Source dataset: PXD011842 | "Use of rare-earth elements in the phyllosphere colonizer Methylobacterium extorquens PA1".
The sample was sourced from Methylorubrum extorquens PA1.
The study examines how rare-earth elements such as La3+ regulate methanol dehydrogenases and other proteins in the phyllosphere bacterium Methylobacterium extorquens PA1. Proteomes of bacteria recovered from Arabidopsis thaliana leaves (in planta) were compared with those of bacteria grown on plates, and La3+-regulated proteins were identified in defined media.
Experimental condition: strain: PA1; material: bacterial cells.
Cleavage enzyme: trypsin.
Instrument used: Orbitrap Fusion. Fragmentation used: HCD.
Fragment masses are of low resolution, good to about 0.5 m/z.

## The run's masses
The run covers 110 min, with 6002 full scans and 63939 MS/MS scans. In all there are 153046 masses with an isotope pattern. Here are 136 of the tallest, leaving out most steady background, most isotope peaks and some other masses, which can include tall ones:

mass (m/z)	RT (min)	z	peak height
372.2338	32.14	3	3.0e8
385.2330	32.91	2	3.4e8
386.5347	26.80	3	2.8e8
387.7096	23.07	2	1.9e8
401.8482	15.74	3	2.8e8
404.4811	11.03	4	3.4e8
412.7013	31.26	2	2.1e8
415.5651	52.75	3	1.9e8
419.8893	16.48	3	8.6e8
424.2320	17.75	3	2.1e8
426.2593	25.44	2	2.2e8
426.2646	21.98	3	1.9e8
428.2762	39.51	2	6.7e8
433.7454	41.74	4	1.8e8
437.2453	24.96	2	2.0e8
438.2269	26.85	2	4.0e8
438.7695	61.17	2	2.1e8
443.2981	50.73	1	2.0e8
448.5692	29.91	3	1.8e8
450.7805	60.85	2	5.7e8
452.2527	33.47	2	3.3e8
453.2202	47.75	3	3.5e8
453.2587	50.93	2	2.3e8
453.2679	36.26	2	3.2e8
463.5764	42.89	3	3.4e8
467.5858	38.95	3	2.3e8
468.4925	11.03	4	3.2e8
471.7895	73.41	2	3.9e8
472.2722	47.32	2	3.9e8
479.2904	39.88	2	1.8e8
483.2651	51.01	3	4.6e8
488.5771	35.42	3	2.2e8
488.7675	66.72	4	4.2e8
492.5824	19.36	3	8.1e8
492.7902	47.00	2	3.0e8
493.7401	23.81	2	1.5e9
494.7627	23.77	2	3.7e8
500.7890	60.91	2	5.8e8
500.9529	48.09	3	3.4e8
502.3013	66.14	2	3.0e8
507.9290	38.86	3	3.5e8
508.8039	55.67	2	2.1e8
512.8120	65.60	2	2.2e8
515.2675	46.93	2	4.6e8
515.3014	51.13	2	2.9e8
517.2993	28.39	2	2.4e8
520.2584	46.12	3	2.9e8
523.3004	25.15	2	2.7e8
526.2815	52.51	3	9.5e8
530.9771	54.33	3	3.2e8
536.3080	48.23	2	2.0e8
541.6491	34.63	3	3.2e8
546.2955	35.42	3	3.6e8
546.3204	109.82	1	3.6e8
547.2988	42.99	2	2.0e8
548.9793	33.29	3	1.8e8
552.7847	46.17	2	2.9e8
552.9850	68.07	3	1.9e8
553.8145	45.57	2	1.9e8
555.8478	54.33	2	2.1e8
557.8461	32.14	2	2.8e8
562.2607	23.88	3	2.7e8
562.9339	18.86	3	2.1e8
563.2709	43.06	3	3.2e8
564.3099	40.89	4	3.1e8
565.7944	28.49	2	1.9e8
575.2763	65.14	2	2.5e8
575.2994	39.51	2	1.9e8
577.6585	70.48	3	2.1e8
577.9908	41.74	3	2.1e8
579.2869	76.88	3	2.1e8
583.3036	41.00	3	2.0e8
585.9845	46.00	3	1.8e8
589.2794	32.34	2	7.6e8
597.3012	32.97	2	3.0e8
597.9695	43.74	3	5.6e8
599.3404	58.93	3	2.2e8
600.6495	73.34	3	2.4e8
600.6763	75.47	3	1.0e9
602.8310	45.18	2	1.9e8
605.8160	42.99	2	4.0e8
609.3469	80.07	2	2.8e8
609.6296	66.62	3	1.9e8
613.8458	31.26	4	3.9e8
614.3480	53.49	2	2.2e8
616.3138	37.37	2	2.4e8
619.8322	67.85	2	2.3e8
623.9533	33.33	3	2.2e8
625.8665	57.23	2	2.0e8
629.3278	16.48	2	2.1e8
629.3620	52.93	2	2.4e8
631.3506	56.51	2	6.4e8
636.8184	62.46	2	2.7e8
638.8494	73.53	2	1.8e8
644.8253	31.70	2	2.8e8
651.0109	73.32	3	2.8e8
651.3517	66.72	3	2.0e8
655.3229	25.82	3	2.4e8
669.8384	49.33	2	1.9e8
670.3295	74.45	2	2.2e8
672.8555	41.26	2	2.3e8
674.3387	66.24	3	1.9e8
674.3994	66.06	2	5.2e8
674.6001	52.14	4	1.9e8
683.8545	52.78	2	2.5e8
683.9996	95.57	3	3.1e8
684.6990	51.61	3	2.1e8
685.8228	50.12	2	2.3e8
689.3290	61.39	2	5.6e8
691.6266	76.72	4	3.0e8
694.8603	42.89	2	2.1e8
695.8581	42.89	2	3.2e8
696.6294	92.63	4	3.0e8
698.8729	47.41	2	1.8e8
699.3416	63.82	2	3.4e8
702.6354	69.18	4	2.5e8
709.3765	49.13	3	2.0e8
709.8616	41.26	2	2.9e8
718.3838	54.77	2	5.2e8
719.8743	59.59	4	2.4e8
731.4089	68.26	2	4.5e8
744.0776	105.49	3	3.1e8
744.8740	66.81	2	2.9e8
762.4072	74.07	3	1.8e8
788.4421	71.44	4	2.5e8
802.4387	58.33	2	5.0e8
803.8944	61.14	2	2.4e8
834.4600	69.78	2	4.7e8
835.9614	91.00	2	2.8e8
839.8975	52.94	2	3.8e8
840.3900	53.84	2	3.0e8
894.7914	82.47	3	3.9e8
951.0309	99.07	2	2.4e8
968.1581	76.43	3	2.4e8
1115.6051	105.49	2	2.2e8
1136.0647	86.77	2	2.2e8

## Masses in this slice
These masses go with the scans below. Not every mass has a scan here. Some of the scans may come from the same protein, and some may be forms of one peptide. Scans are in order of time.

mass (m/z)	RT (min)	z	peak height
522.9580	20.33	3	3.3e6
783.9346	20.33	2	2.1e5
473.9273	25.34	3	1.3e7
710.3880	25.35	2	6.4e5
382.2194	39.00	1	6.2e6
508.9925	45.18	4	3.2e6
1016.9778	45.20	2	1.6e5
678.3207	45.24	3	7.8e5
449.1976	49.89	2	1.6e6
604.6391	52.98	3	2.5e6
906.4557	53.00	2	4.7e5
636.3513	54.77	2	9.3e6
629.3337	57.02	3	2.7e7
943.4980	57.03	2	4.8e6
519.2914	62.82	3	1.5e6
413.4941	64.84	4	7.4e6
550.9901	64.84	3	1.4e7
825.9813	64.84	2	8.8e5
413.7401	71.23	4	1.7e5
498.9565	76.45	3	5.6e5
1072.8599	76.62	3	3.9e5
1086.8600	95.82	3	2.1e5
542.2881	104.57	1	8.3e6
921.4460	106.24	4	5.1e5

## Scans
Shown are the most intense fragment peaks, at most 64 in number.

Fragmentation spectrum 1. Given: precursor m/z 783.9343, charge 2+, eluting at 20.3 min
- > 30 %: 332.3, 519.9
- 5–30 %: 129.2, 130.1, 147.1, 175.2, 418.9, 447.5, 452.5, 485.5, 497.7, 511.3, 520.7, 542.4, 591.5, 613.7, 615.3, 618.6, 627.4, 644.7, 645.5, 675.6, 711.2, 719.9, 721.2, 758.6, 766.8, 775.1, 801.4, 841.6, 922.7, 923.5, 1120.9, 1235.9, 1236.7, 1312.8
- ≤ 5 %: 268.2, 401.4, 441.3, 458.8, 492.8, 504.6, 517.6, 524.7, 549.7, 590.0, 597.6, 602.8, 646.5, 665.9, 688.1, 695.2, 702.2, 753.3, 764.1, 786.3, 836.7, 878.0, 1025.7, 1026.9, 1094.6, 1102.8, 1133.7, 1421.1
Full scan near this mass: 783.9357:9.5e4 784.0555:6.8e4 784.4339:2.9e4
Fragment assignments: 332.3 [y4], 447.5 [y5 +D], 645.5 [y7 +PT], 758.6 [y8 +L], 1025.7 [y11 +PAV], 591.5 [y12++ +R], 542.4 [b5], 922.7 [b9], 1120.9 [b11 +PT], 1235.9 [b12 +D], 618.6 [b12++], 711.2 [b15++ +GGA], 129.2 [y1-H2O], 627.4 [y7-H2O], 1102.8 [b11-H2O], 775.1 [prec-H2O++], 646.5 [y7 13C], 923.5 [b9 13C], 1236.7 [b12 13C]
Top hit: AAKDRPAVLPTDGGAK
Confidence: confident, 99%
Could also be: none in contention
From: Cytoplasmic protein (BK022_14780, A0A1S1P308, Methylorubrum extorquens)

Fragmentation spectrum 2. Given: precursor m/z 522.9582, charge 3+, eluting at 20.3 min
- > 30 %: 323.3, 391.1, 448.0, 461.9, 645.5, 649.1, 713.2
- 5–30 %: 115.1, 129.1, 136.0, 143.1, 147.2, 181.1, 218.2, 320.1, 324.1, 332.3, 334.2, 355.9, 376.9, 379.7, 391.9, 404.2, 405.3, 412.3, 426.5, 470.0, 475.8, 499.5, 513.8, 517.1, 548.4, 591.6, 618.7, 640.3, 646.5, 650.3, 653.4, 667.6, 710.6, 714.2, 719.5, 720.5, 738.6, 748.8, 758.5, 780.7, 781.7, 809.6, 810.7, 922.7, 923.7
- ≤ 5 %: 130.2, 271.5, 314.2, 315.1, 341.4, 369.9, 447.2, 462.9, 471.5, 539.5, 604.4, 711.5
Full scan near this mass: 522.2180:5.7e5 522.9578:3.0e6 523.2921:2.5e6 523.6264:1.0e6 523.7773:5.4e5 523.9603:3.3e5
The same neutral mass as scan 1, in a different charge state and at about the same time. Recurring here: scan 1's b9, y4, y7, y8 and y12++.
Fragment assignments: 147.2 [y1 +K], 218.2 [y2 +A], 332.3 [y4 +GG], 548.4 [y6 +TD], 645.5 [y7 +P], 323.3 [y7++], 758.5 [y8 +L], 379.7 [y8++], 591.6 [y12++], 649.1 [y13++ +D], 713.2 [y14++ +K], 475.8 [y14+++], 748.8 [y15++ +A], 499.5 [y15+++], 143.1 [b2 +AA], 710.6 [b7], 355.9 [b7++], 809.6 [b8 +V], 405.3 [b8++], 922.7 [b9 +L], 461.9 [b9++], 517.1 [prec-H2O+++], 646.5 [y7 13C], 711.5 [b7 13C], 810.7 [b8 13C], 923.7 [b9 13C]
Top hit: AAKDRPAVLPTDGGAK
Confidence: confident, 99%
Could also be: none in contention
From: Cytoplasmic protein (BK022_14780, A0A1S1P308, Methylorubrum extorquens)

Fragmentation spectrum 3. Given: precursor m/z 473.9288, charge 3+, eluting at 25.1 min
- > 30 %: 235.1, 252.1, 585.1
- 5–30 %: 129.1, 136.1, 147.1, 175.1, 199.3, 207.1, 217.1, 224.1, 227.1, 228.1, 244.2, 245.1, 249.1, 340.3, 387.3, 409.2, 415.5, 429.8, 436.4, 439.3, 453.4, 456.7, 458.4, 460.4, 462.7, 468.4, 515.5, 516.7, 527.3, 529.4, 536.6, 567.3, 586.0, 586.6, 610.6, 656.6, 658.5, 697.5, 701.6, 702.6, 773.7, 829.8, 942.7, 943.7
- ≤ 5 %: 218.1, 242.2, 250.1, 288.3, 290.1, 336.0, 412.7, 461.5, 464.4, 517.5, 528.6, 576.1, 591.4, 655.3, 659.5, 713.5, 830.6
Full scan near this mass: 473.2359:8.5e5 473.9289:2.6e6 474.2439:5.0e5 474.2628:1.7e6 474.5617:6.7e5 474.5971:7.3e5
Fragment assignments: 288.3 [y2 +IR], 387.3 [y3 +V], 515.5 [y4 +Q], 586.6 [y5 +A], 701.6 [y6 +D], 829.8 [y7 +K], 415.5 [y7++], 942.7 [y8 +L], 536.6 [y9++ +E], 585.1 [y10++ +P], 436.4 [y11+++ +H], 252.1 [b2 +NH], 591.4 [b5 +PEL], 453.4 [b8++ +KDA], 567.3 [b10++ +QV], 460.4 [b4-H2O], 175.1 [y1 or b3++], 468.4 [prec-H2O+++], 702.6 [y6 13C], 830.6 [y7 13C], 943.7 [y8 13C]
Top hit: NHPELKDAQVIR
Confidence: confident, 99%
Could also be: none in contention
From: Cytoplasmic protein (BK022_14780, A0A1S1P308, Methylorubrum extorquens)

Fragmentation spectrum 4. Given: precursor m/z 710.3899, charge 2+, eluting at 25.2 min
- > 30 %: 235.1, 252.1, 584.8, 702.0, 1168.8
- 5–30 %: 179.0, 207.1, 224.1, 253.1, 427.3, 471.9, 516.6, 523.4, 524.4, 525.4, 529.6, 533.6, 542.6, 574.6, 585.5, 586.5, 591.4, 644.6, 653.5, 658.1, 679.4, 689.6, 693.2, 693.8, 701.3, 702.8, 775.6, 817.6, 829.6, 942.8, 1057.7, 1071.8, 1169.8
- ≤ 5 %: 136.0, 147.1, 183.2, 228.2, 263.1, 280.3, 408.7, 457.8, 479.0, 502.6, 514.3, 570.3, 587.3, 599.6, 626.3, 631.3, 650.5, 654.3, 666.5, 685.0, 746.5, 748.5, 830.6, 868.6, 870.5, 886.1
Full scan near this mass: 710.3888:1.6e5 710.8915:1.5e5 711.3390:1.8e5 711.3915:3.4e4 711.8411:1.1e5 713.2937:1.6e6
The same neutral mass as scan 3, at another charge and at about the same time. Shared peaks include that scan's b2, b5, y5, y7, y8 and y10++.
Fragment assignments: 586.5 [y5], 829.6 [y7 +KD], 942.8 [y8 +L], 471.9 [y8++], 1071.8 [y9 +E], 1168.8 [y10 +P], 584.8 [y10++], 653.5 [y11++ +H], 252.1 [b2 +NH], 591.4 [b5 +PEL], 235.1 [b2-NH3], 574.6 [b5-NH3], 817.6 [b7-NH3], 224.1 [a2], 830.6 [y7 13C], 1169.8 [y10 13C]
Top hit: NHPELKDAQVIR
Confidence: confident, 99%
Could also be: none in contention
From: Cytoplasmic protein (BK022_14780, A0A1S1P308, Methylorubrum extorquens)

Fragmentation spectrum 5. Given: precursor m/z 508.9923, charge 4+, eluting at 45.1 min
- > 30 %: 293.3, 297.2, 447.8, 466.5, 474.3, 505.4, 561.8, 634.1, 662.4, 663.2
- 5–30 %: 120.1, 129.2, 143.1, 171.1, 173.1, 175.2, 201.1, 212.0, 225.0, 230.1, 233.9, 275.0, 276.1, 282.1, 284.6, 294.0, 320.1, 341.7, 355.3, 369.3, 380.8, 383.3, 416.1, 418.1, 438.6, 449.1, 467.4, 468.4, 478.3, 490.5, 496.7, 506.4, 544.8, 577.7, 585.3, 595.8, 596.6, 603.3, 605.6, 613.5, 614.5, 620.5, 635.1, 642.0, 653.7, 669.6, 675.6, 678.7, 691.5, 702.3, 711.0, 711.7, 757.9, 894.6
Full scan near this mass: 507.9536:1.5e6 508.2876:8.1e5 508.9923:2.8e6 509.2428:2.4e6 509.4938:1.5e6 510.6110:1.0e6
Fragment assignments: 175.2 [y1 +R], 297.2 [y4++ +FRD], 383.3 [y6++ +GD], 894.6 [y7 +E], 505.4 [y8++ +D], 561.8 [y9++ +I], 605.6 [y10++ +S], 634.1 [y11++ +G], 662.4 [y12++ +G], 711.0 [y13++ +P], 474.3 [y13+++], 201.1 [b2 +LS], 466.5 [b4 +HQ], 233.9 [b4++], 613.5 [b5 +F], 173.1 [a2], 120.1 [imm. F], 467.4 [b4 13C], 614.5 [b5 13C]
Top hit: LSHQFPGGSIDEGDFRDR
Confidence: confident, 99%
Could also be: none in contention
From: C4-dicarboxylate ABC transporter (dctP, A0A1S1P477, Methylorubrum extorquens)

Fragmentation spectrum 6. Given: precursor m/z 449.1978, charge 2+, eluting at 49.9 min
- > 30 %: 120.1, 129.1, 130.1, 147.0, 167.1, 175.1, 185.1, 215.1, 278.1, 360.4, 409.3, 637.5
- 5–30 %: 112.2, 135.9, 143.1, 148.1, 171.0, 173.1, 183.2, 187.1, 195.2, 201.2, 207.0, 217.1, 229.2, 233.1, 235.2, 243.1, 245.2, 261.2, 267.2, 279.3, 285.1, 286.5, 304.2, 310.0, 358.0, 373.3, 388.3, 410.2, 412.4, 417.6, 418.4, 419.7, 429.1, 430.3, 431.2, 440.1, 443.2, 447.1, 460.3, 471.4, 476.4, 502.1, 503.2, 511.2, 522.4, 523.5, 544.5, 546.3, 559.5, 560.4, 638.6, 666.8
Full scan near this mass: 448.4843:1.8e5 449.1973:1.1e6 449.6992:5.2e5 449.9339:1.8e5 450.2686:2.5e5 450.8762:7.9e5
Fragment assignments: 147.0 [y1 +K], 278.1 [y2 +M], 409.3 [y3 +M], 522.4 [y4 +L], 637.5 [y5 +D], 261.2 [b2 +EM], 129.1 [y1-H2O], 243.1 [b2-H2O], 471.4 [b4-H2O], 233.1 [a2], 410.2 [y3 13C], 523.5 [y4 13C], 638.6 [y5 13C]
Top hit: EMDLMMK
Confidence: confident, 99%
Could also be: none in contention
From: C4-dicarboxylate ABC transporter (dctP, A0A1S1P477, Methylorubrum extorquens)

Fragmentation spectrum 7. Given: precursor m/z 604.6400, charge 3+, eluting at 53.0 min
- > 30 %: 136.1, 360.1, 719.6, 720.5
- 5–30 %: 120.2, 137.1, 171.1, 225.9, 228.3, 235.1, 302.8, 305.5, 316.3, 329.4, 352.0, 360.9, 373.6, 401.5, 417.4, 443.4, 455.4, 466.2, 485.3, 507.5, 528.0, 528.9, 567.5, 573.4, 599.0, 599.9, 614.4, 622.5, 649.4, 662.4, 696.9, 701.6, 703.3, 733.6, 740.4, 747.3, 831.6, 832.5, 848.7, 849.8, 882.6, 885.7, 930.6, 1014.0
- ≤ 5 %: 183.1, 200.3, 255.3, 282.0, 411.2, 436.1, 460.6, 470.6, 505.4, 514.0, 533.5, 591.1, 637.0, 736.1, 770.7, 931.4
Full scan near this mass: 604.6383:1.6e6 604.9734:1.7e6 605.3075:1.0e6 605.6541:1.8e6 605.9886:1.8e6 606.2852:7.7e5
Fragment assignments: 622.5 [y6], 719.6 [y7 +P], 360.1 [y7++], 882.6 [y8 +Y], 770.7 [y14++], 302.8 [b6++], 831.6 [b8 +VQ], 930.6 [b9 +V], 466.2 [b9++], 701.6 [y7-H2O], 255.3 [b3-H2O], 703.3 [b7 or b14-NH3++], 599.0 [prec-H2O+++], 136.1 [imm. Y], 720.5 [y7 13C], 832.5 [b8 13C], 931.4 [b9 13C]
Top hit: SKGAMEVQVYPGSSLMK
Confidence: probable, 90%
Could also be: none in contention
From: C4-dicarboxylate ABC transporter (dctP, A0A1S1P477, Methylorubrum extorquens)

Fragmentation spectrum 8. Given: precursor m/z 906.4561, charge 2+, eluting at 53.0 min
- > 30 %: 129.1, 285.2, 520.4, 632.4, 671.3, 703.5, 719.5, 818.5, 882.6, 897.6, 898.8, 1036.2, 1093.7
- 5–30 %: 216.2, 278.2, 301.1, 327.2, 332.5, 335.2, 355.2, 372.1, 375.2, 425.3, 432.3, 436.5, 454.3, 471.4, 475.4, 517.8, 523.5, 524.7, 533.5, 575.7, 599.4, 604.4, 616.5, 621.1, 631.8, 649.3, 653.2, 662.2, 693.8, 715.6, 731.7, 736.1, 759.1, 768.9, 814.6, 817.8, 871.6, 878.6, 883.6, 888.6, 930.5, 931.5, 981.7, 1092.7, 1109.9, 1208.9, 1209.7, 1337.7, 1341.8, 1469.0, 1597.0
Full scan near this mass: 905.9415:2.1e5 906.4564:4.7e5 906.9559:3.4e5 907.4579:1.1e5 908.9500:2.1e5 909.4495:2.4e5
The same neutral mass as scan 7, in a different charge state and at about the same time. The peaks in common include that scan's b9, y7 and y8.
Fragment assignments: 278.2 [y2 +MK], 719.5 [y7], 882.6 [y8 +Y], 981.7 [y9 +V], 1109.9 [y10 +Q], 1208.9 [y11 +V], 1337.7 [y12 +E], 1469.0 [y13 +M], 1597.0 [y15 +GA], 216.2 [b2 +SK], 475.4 [b5 +GAM], 604.4 [b6 +E], 703.5 [b7 +V], 930.5 [b9 +QV], 1093.7 [b10 +Y], 129.1 [y1-H2O], 1092.7 [y10-NH3], 327.2 [b4-NH3], 814.6 [b8-NH3], 897.6 [prec-H2O++], 883.6 [y8 13C], 1209.7 [y11 13C]
Top hit: SKGAMEVQVYPGSSLMK
Confidence: confident, 99%
Could also be: none in contention
From: C4-dicarboxylate ABC transporter (dctP, A0A1S1P477, Methylorubrum extorquens)

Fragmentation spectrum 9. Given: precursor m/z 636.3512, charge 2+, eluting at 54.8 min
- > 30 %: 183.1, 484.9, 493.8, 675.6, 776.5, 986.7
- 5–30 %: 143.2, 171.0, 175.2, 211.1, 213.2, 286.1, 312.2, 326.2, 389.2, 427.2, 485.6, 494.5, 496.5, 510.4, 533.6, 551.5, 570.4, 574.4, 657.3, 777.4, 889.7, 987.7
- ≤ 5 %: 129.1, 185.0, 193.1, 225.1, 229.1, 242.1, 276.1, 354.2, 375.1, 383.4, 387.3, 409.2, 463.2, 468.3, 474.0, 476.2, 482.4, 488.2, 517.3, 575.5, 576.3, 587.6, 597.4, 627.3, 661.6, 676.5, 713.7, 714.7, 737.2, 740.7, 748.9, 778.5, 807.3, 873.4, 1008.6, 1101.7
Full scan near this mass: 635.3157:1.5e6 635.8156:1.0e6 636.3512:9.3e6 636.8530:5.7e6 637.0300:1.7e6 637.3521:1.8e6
Fragment assignments: 175.2 [y1 +R], 276.1 [y2 +T], 389.2 [y3 +L], 517.3 [y4 +Q], 574.4 [y5 +G], 675.6 [y6 +T], 776.5 [y7 +T], 889.7 [y8 +I], 986.7 [y9 +P], 493.8 [y9++], 1101.7 [y10 +D], 551.5 [y10++], 171.0 [b2 +GL], 286.1 [b3 +D], 383.4 [b4 +P], 496.5 [b5 +I], 597.4 [b6 +T], 657.3 [y6-H2O], 484.9 [y9-H2O++], 143.2 [a2], 468.3 [a5], 575.5 [y5 13C], 676.5 [y6 13C], 777.4 [y7 13C], 987.7 [y9 13C]
Top hit: GLDPITTGQLTR
Confidence: confident, 99%
Could also be: none in contention
From: Cytoplasmic protein (BK022_14780, A0A1S1P308, Methylorubrum extorquens)

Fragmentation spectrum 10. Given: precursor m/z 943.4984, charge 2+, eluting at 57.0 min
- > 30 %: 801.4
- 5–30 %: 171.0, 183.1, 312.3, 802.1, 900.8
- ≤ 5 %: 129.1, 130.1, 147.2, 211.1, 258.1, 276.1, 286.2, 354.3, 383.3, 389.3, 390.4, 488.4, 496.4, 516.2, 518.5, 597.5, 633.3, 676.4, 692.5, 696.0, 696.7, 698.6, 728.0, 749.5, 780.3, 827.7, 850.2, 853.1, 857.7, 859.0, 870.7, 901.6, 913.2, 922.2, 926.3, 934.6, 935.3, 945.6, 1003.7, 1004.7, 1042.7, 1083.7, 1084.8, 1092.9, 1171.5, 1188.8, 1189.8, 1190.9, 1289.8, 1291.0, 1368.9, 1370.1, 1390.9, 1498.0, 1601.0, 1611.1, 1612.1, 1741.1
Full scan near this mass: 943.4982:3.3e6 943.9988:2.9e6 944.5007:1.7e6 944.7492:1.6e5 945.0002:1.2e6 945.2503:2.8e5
Relative to scan 9, this peptide measures about 614.29 Da heavier. Recurring here: scan 9's b3, b4, b5 and b6. Shifted by that mass, divided by the ion's charge: scan 9's y3 to 1003.7 (y8 here), y5 to 1188.8 (y10 here), y6 to 1289.8 (y11 here), y7 to 1390.9 (y12 here), y9++ to 801.4 (y14++ here).
Fragment assignments: 147.2 [y1 +K], 389.3 [y3 +IE], 518.5 [y4 +E], 1003.7 [y8], 1188.8 [y10 +GQ], 1289.8 [y11 +T], 1390.9 [y12 +T], 696.0 [y12++], 801.4 [y14++ +PI], 286.2 [b3 +GLD], 383.3 [b4 +P], 496.4 [b5 +I], 597.5 [b6 +T], 1368.9 [b13], 1611.1 [b15 +EI], 934.6 [prec-H2O++], 1004.7 [y8 13C], 1189.8 [y10 13C], 1612.1 [b15 13C]
Top hit: GLDPITTGQLTRDEIEK
Confidence: confident, 99%
Could also be: none in contention
From: Cytoplasmic protein (BK022_14780, A0A1S1P308, Methylorubrum extorquens)

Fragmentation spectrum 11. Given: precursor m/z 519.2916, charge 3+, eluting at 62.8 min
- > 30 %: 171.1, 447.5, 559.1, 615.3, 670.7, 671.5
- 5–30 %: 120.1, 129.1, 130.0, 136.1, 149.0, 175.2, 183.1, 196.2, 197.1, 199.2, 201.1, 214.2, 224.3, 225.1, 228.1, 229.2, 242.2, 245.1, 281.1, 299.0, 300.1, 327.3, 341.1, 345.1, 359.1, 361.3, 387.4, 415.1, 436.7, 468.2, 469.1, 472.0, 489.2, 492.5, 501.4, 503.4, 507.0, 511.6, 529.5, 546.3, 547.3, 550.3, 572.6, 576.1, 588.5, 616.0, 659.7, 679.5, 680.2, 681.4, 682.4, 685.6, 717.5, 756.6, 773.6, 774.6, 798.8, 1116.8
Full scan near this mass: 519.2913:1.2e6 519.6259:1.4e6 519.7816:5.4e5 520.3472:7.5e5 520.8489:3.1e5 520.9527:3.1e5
Fragment assignments: 175.2 [y1 +R], 361.3 [y2 +W], 489.2 [y3 +K], 546.3 [y4 +G], 659.7 [y5 +L], 773.6 [y6 +N], 387.4 [y6++], 436.7 [y7++ +V], 501.4 [y8++ +E], 1116.8 [y9 +D], 559.1 [y9++], 615.3 [y10++ +L], 679.5 [y11++ +Q], 199.2 [b2 +VV], 327.3 [b3 +Q], 529.5 [y4-NH3], 492.5 [y8-H2O++], 670.7 [y11-H2O++], 447.5 [y11-H2O+++], 171.1 [a2], 547.3 [y4 13C], 774.6 [y6 13C]
Top hit: VVQLDEVNLGKWR
Confidence: confident, 99%
Could also be: none in contention
From: C4-dicarboxylate ABC transporter (dctP, A0A1S1P477, Methylorubrum extorquens)

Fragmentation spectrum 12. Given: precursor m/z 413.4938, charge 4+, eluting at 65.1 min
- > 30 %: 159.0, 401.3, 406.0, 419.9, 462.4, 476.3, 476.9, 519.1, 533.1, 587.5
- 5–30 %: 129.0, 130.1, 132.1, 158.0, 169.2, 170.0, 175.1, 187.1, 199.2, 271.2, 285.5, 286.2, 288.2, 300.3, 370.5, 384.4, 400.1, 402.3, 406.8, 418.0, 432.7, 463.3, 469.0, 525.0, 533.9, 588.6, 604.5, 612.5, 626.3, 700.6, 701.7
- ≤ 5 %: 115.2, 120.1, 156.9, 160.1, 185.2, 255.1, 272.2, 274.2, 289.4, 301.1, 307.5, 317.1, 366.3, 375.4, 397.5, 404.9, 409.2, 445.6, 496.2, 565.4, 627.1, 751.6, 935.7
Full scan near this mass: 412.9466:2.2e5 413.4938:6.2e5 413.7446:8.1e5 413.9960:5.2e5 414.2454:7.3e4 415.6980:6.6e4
Fragment assignments: 175.1 [y1 +R], 288.2 [y2 +I], 401.3 [y3 +L], 587.5 [y4 +W], 700.6 [y5 +L], 400.1 [b3 +RQD], 384.4 [b6++ +RPN], 419.9 [b7++ +A], 476.3 [b8++ +I], 533.1 [b9++ +L], 271.2 [y2-NH3], 626.3 [y10++ or b10++], 159.0 [imm. W], 402.3 [y3 13C], 588.6 [y4 13C]
Top hit: RQDRPNAILWLIR
Confidence: confident, 99%
Could also be: none in contention
From: Cytoplasmic protein (BK022_14780, A0A1S1P308, Methylorubrum extorquens)

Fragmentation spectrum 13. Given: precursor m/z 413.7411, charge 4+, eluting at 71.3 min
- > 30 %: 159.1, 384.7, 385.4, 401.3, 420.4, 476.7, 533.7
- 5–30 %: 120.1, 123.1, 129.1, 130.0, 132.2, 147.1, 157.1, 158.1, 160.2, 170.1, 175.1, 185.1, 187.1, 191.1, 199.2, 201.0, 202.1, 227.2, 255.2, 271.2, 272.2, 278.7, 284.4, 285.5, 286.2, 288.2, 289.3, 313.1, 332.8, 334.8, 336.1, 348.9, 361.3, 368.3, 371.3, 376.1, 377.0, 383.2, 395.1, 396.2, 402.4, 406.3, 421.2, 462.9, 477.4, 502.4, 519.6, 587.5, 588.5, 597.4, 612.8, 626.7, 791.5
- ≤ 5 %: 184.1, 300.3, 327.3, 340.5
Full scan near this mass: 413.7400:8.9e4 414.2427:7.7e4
Relative to scan 12, this peptide measures about 0.99 Da heavier. Shared peaks include scan 12's b6++, b7++, b8++, y1, y2, y3 and y4.
Fragment assignments: 175.1 [y1 +R], 288.2 [y2 +I], 401.3 [y3 +L], 587.5 [y4 +W], 384.7 [b6++], 420.4 [b7++ +A], 476.7 [b8++ +I], 533.7 [b9++ +L], 271.2 [y2-NH3], 129.1 [a1], 201.0 [b3++ or y3++], 626.7 [b10++ or y10++], 159.1 [imm. W], 588.5 [y4 13C]
Top hit: RQDRPN(deam)AILWLIR
Confidence: probable, 90%
Could also be: RQ(deam)DRPNAILWLIR [unlikely, 5%]
From: Cytoplasmic protein (BK022_14780, A0A1S1P308, Methylorubrum extorquens)

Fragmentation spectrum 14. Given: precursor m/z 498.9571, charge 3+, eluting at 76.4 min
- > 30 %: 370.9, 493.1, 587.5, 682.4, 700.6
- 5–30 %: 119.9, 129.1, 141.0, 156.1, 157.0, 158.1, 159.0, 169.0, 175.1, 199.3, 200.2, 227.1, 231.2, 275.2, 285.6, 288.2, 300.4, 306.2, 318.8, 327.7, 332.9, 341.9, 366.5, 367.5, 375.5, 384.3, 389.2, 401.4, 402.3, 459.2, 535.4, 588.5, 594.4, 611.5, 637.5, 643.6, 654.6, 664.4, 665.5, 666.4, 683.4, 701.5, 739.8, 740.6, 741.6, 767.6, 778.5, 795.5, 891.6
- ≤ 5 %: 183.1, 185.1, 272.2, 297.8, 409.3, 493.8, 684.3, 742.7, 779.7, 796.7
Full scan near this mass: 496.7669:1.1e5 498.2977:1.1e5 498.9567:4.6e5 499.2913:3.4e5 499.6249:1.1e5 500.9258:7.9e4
Compared with scan 12, the neutral mass is about 156.10 Da lighter. Shared peaks include that scan's y1, y2, y3, y4 and y5. Shifted by that mass, divided by the ion's charge: scan 12's b7++ to 341.9 (b6++ here).
Fragment assignments: 175.1 [y1 +R], 288.2 [y2 +I], 401.4 [y3 +L], 587.5 [y4 +W], 700.6 [y5 +L], 611.5 [b5], 682.4 [b6 +A], 341.9 [b6++], 795.5 [b7 +I], 384.3 [y3-NH3], 227.1 [b2-NH3], 594.4 [b5-NH3], 664.4 [b6-H2O], 332.9 [b6-H2O++], 493.1 [prec-H2O+++], 159.0 [imm. W], 402.3 [y3 13C], 588.5 [y4 13C], 683.4 [b6 13C], 701.5 [y5 13C]
Top hit: QDRPNAILWLIR
Confidence: confident, 99%
Could also be: none in contention
From: Cytoplasmic protein (BK022_14780, A0A1S1P308, Methylorubrum extorquens)

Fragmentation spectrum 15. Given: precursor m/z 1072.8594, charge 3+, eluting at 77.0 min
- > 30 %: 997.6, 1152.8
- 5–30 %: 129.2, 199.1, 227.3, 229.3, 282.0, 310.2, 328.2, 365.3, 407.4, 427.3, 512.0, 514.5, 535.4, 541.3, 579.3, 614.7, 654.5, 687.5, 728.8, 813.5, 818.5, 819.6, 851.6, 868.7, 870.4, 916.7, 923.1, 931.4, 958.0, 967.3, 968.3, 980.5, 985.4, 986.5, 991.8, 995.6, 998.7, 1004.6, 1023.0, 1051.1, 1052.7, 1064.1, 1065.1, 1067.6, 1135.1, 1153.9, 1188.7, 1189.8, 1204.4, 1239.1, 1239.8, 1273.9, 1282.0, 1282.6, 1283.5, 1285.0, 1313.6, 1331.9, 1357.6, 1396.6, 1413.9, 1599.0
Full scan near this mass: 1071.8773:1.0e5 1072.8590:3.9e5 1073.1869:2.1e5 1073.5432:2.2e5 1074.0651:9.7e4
Fragment assignments: 365.3 [y3 +FAK], 535.4 [y5 +AV], 1152.8 [y21++], 1188.7 [y22++ +A], 1239.1 [y23++ +T], 1282.6 [y24++ +S], 1396.6 [y26++ +EV], 997.6 [y28+++ +PT], 227.3 [b2 +LL], 129.2 [y1-H2O], 818.5 [y8-H2O], 1273.9 [y24-H2O++], 407.4 [b4-H2O], 813.5 [a8], 1052.7 [a11]
Top hit: LLPTEVSTAPAAAEREEEEEDLN(deam)ADAVFAK
Confidence: possible, 50%
Could also be: LLPTEVSTAPAAAEREEEEEDLNADAVFAK as its M+1 isotope [unlikely, 15%]
From: Cytoplasmic protein (BK022_14780, A0A1S1P308, Methylorubrum extorquens), if the peptide is right

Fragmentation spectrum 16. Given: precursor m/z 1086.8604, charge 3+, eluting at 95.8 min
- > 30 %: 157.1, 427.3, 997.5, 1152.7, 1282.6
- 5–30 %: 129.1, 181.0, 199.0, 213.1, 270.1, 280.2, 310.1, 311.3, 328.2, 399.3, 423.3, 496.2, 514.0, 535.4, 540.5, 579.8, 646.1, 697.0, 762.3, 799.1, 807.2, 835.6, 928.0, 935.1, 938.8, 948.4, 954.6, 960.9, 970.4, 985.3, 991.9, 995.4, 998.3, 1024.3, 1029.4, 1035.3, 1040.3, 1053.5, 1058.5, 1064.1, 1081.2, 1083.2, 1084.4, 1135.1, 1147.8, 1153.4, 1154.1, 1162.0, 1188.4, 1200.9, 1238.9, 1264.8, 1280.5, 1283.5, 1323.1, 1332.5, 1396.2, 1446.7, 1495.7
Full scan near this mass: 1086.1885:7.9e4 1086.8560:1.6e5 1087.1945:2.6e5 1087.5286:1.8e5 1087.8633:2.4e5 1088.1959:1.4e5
Fragment assignments: 535.4 [y5], 835.6 [y8 +NAD], 948.4 [y9 +L], 997.5 [y17++], 1152.7 [y21++], 1188.4 [y22++ +A], 1238.9 [y23++ +T], 1282.6 [y24++ +S], 1396.2 [y26++ +EV], 1446.7 [y27++ +T], 157.1 [b1 +(carb)-L], 270.1 [b2 +L], 129.1 [a1 or y1-H2O], 1081.2 [prec-H2O+++]
Top hit: (carb)-LLPTEVSTAPAAAEREEEEEDLNADAVFAK
Confidence: possible, 40%
Could also be: none in contention
From: Cytoplasmic protein (BK022_14780, A0A1S1P308, Methylorubrum extorquens), if the peptide is right

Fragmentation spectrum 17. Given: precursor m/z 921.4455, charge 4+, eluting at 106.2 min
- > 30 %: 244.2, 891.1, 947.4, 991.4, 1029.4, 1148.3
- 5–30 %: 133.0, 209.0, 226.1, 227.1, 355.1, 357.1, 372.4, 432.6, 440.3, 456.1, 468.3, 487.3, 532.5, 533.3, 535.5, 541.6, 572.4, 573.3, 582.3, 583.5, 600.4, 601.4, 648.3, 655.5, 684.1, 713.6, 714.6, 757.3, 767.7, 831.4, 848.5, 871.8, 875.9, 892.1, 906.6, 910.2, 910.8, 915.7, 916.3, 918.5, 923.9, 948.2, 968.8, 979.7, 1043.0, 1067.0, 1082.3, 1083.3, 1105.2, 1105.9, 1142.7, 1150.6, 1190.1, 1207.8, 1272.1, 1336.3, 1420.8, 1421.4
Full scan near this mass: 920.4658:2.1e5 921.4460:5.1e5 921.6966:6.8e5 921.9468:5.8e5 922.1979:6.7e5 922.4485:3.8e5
Fragment assignments: 875.9 [y16++], 968.8 [y18++ +GQ], 947.4 [y27+++], 1190.1 [y33+++], 244.2 [b2 +DQ], 487.3 [b4 +QD], 600.4 [b5 +L], 1142.7 [b11], 227.1 [b2-NH3], 582.3 [b5-H2O], 226.1 [b2-H2O or y4++], 355.1 [b3-NH3 or y6++]
Top hit: DQQDLIMAVGAELESFGQEGAKADDTRVEEVFGK
Confidence: confident, 99%
Could also be: none in contention
From: C4-dicarboxylate ABC transporter (dctP, A0A1S1P477, Methylorubrum extorquens)

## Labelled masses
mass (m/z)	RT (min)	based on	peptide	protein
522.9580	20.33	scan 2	AAKDRPAVLPTDGGAK	Cytoplasmic protein (A0A1S1P308)
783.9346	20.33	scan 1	AAKDRPAVLPTDGGAK	Cytoplasmic protein (A0A1S1P308)
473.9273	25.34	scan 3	NHPELKDAQVIR	Cytoplasmic protein (A0A1S1P308)
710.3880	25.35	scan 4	NHPELKDAQVIR	Cytoplasmic protein (A0A1S1P308)
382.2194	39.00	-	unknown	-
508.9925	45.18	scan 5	LSHQFPGGSIDEGDFRDR	dctP
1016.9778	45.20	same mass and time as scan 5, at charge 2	LSHQFPGGSIDEGDFRDR	dctP
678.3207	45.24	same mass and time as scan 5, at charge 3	LSHQFPGGSIDEGDFRDR	dctP
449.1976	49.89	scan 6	EMDLMMK	dctP
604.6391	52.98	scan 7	SKGAMEVQVYPGSSLMK	dctP
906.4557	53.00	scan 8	SKGAMEVQVYPGSSLMK	dctP
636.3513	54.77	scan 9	GLDPITTGQLTR	Cytoplasmic protein (A0A1S1P308)
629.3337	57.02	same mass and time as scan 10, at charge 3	GLDPITTGQLTRDEIEK	Cytoplasmic protein (A0A1S1P308)
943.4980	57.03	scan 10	GLDPITTGQLTRDEIEK	Cytoplasmic protein (A0A1S1P308)
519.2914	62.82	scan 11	VVQLDEVNLGKWR	dctP
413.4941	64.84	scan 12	RQDRPNAILWLIR	Cytoplasmic protein (A0A1S1P308)
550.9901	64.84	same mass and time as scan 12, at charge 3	RQDRPNAILWLIR	Cytoplasmic protein (A0A1S1P308)
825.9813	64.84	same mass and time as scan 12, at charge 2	RQDRPNAILWLIR	Cytoplasmic protein (A0A1S1P308)
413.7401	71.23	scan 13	RQDRPN(deam)AILWLIR (site uncertain)	Cytoplasmic protein (A0A1S1P308)
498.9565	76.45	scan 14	QDRPNAILWLIR	Cytoplasmic protein (A0A1S1P308)
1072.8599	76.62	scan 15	LLPTEVSTAPAAAEREEEEEDLN(deam)ADAVFAK (uncertain)	Cytoplasmic protein (A0A1S1P308), if the peptide is right
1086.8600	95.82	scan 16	(carb)-LLPTEVSTAPAAAEREEEEEDLNADAVFAK (only a guess)	Cytoplasmic protein (A0A1S1P308), if the peptide is right
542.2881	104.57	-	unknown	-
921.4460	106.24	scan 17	DQQDLIMAVGAELESFGQEGAKADDTRVEEVFGK	dctP

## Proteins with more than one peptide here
- Scans 1, 2, 3, 4, 9, 10, 12, 13 and 14: 6 peptides of Cytoplasmic protein (BK022_14780, A0A1S1P308, Methylorubrum extorquens). These scans cover residues 51-67, 103-127 and 173-188 of its 232 residues. Scans 15 and 16 may belong here too.
- Scans 5, 6, 7, 8, 11 and 17: 5 peptides of C4-dicarboxylate ABC transporter (dctP, A0A1S1P477, Methylorubrum extorquens). These scans cover residues 34-51, 64-80, 182-188, 261-294 and 299-311 of its 340 residues.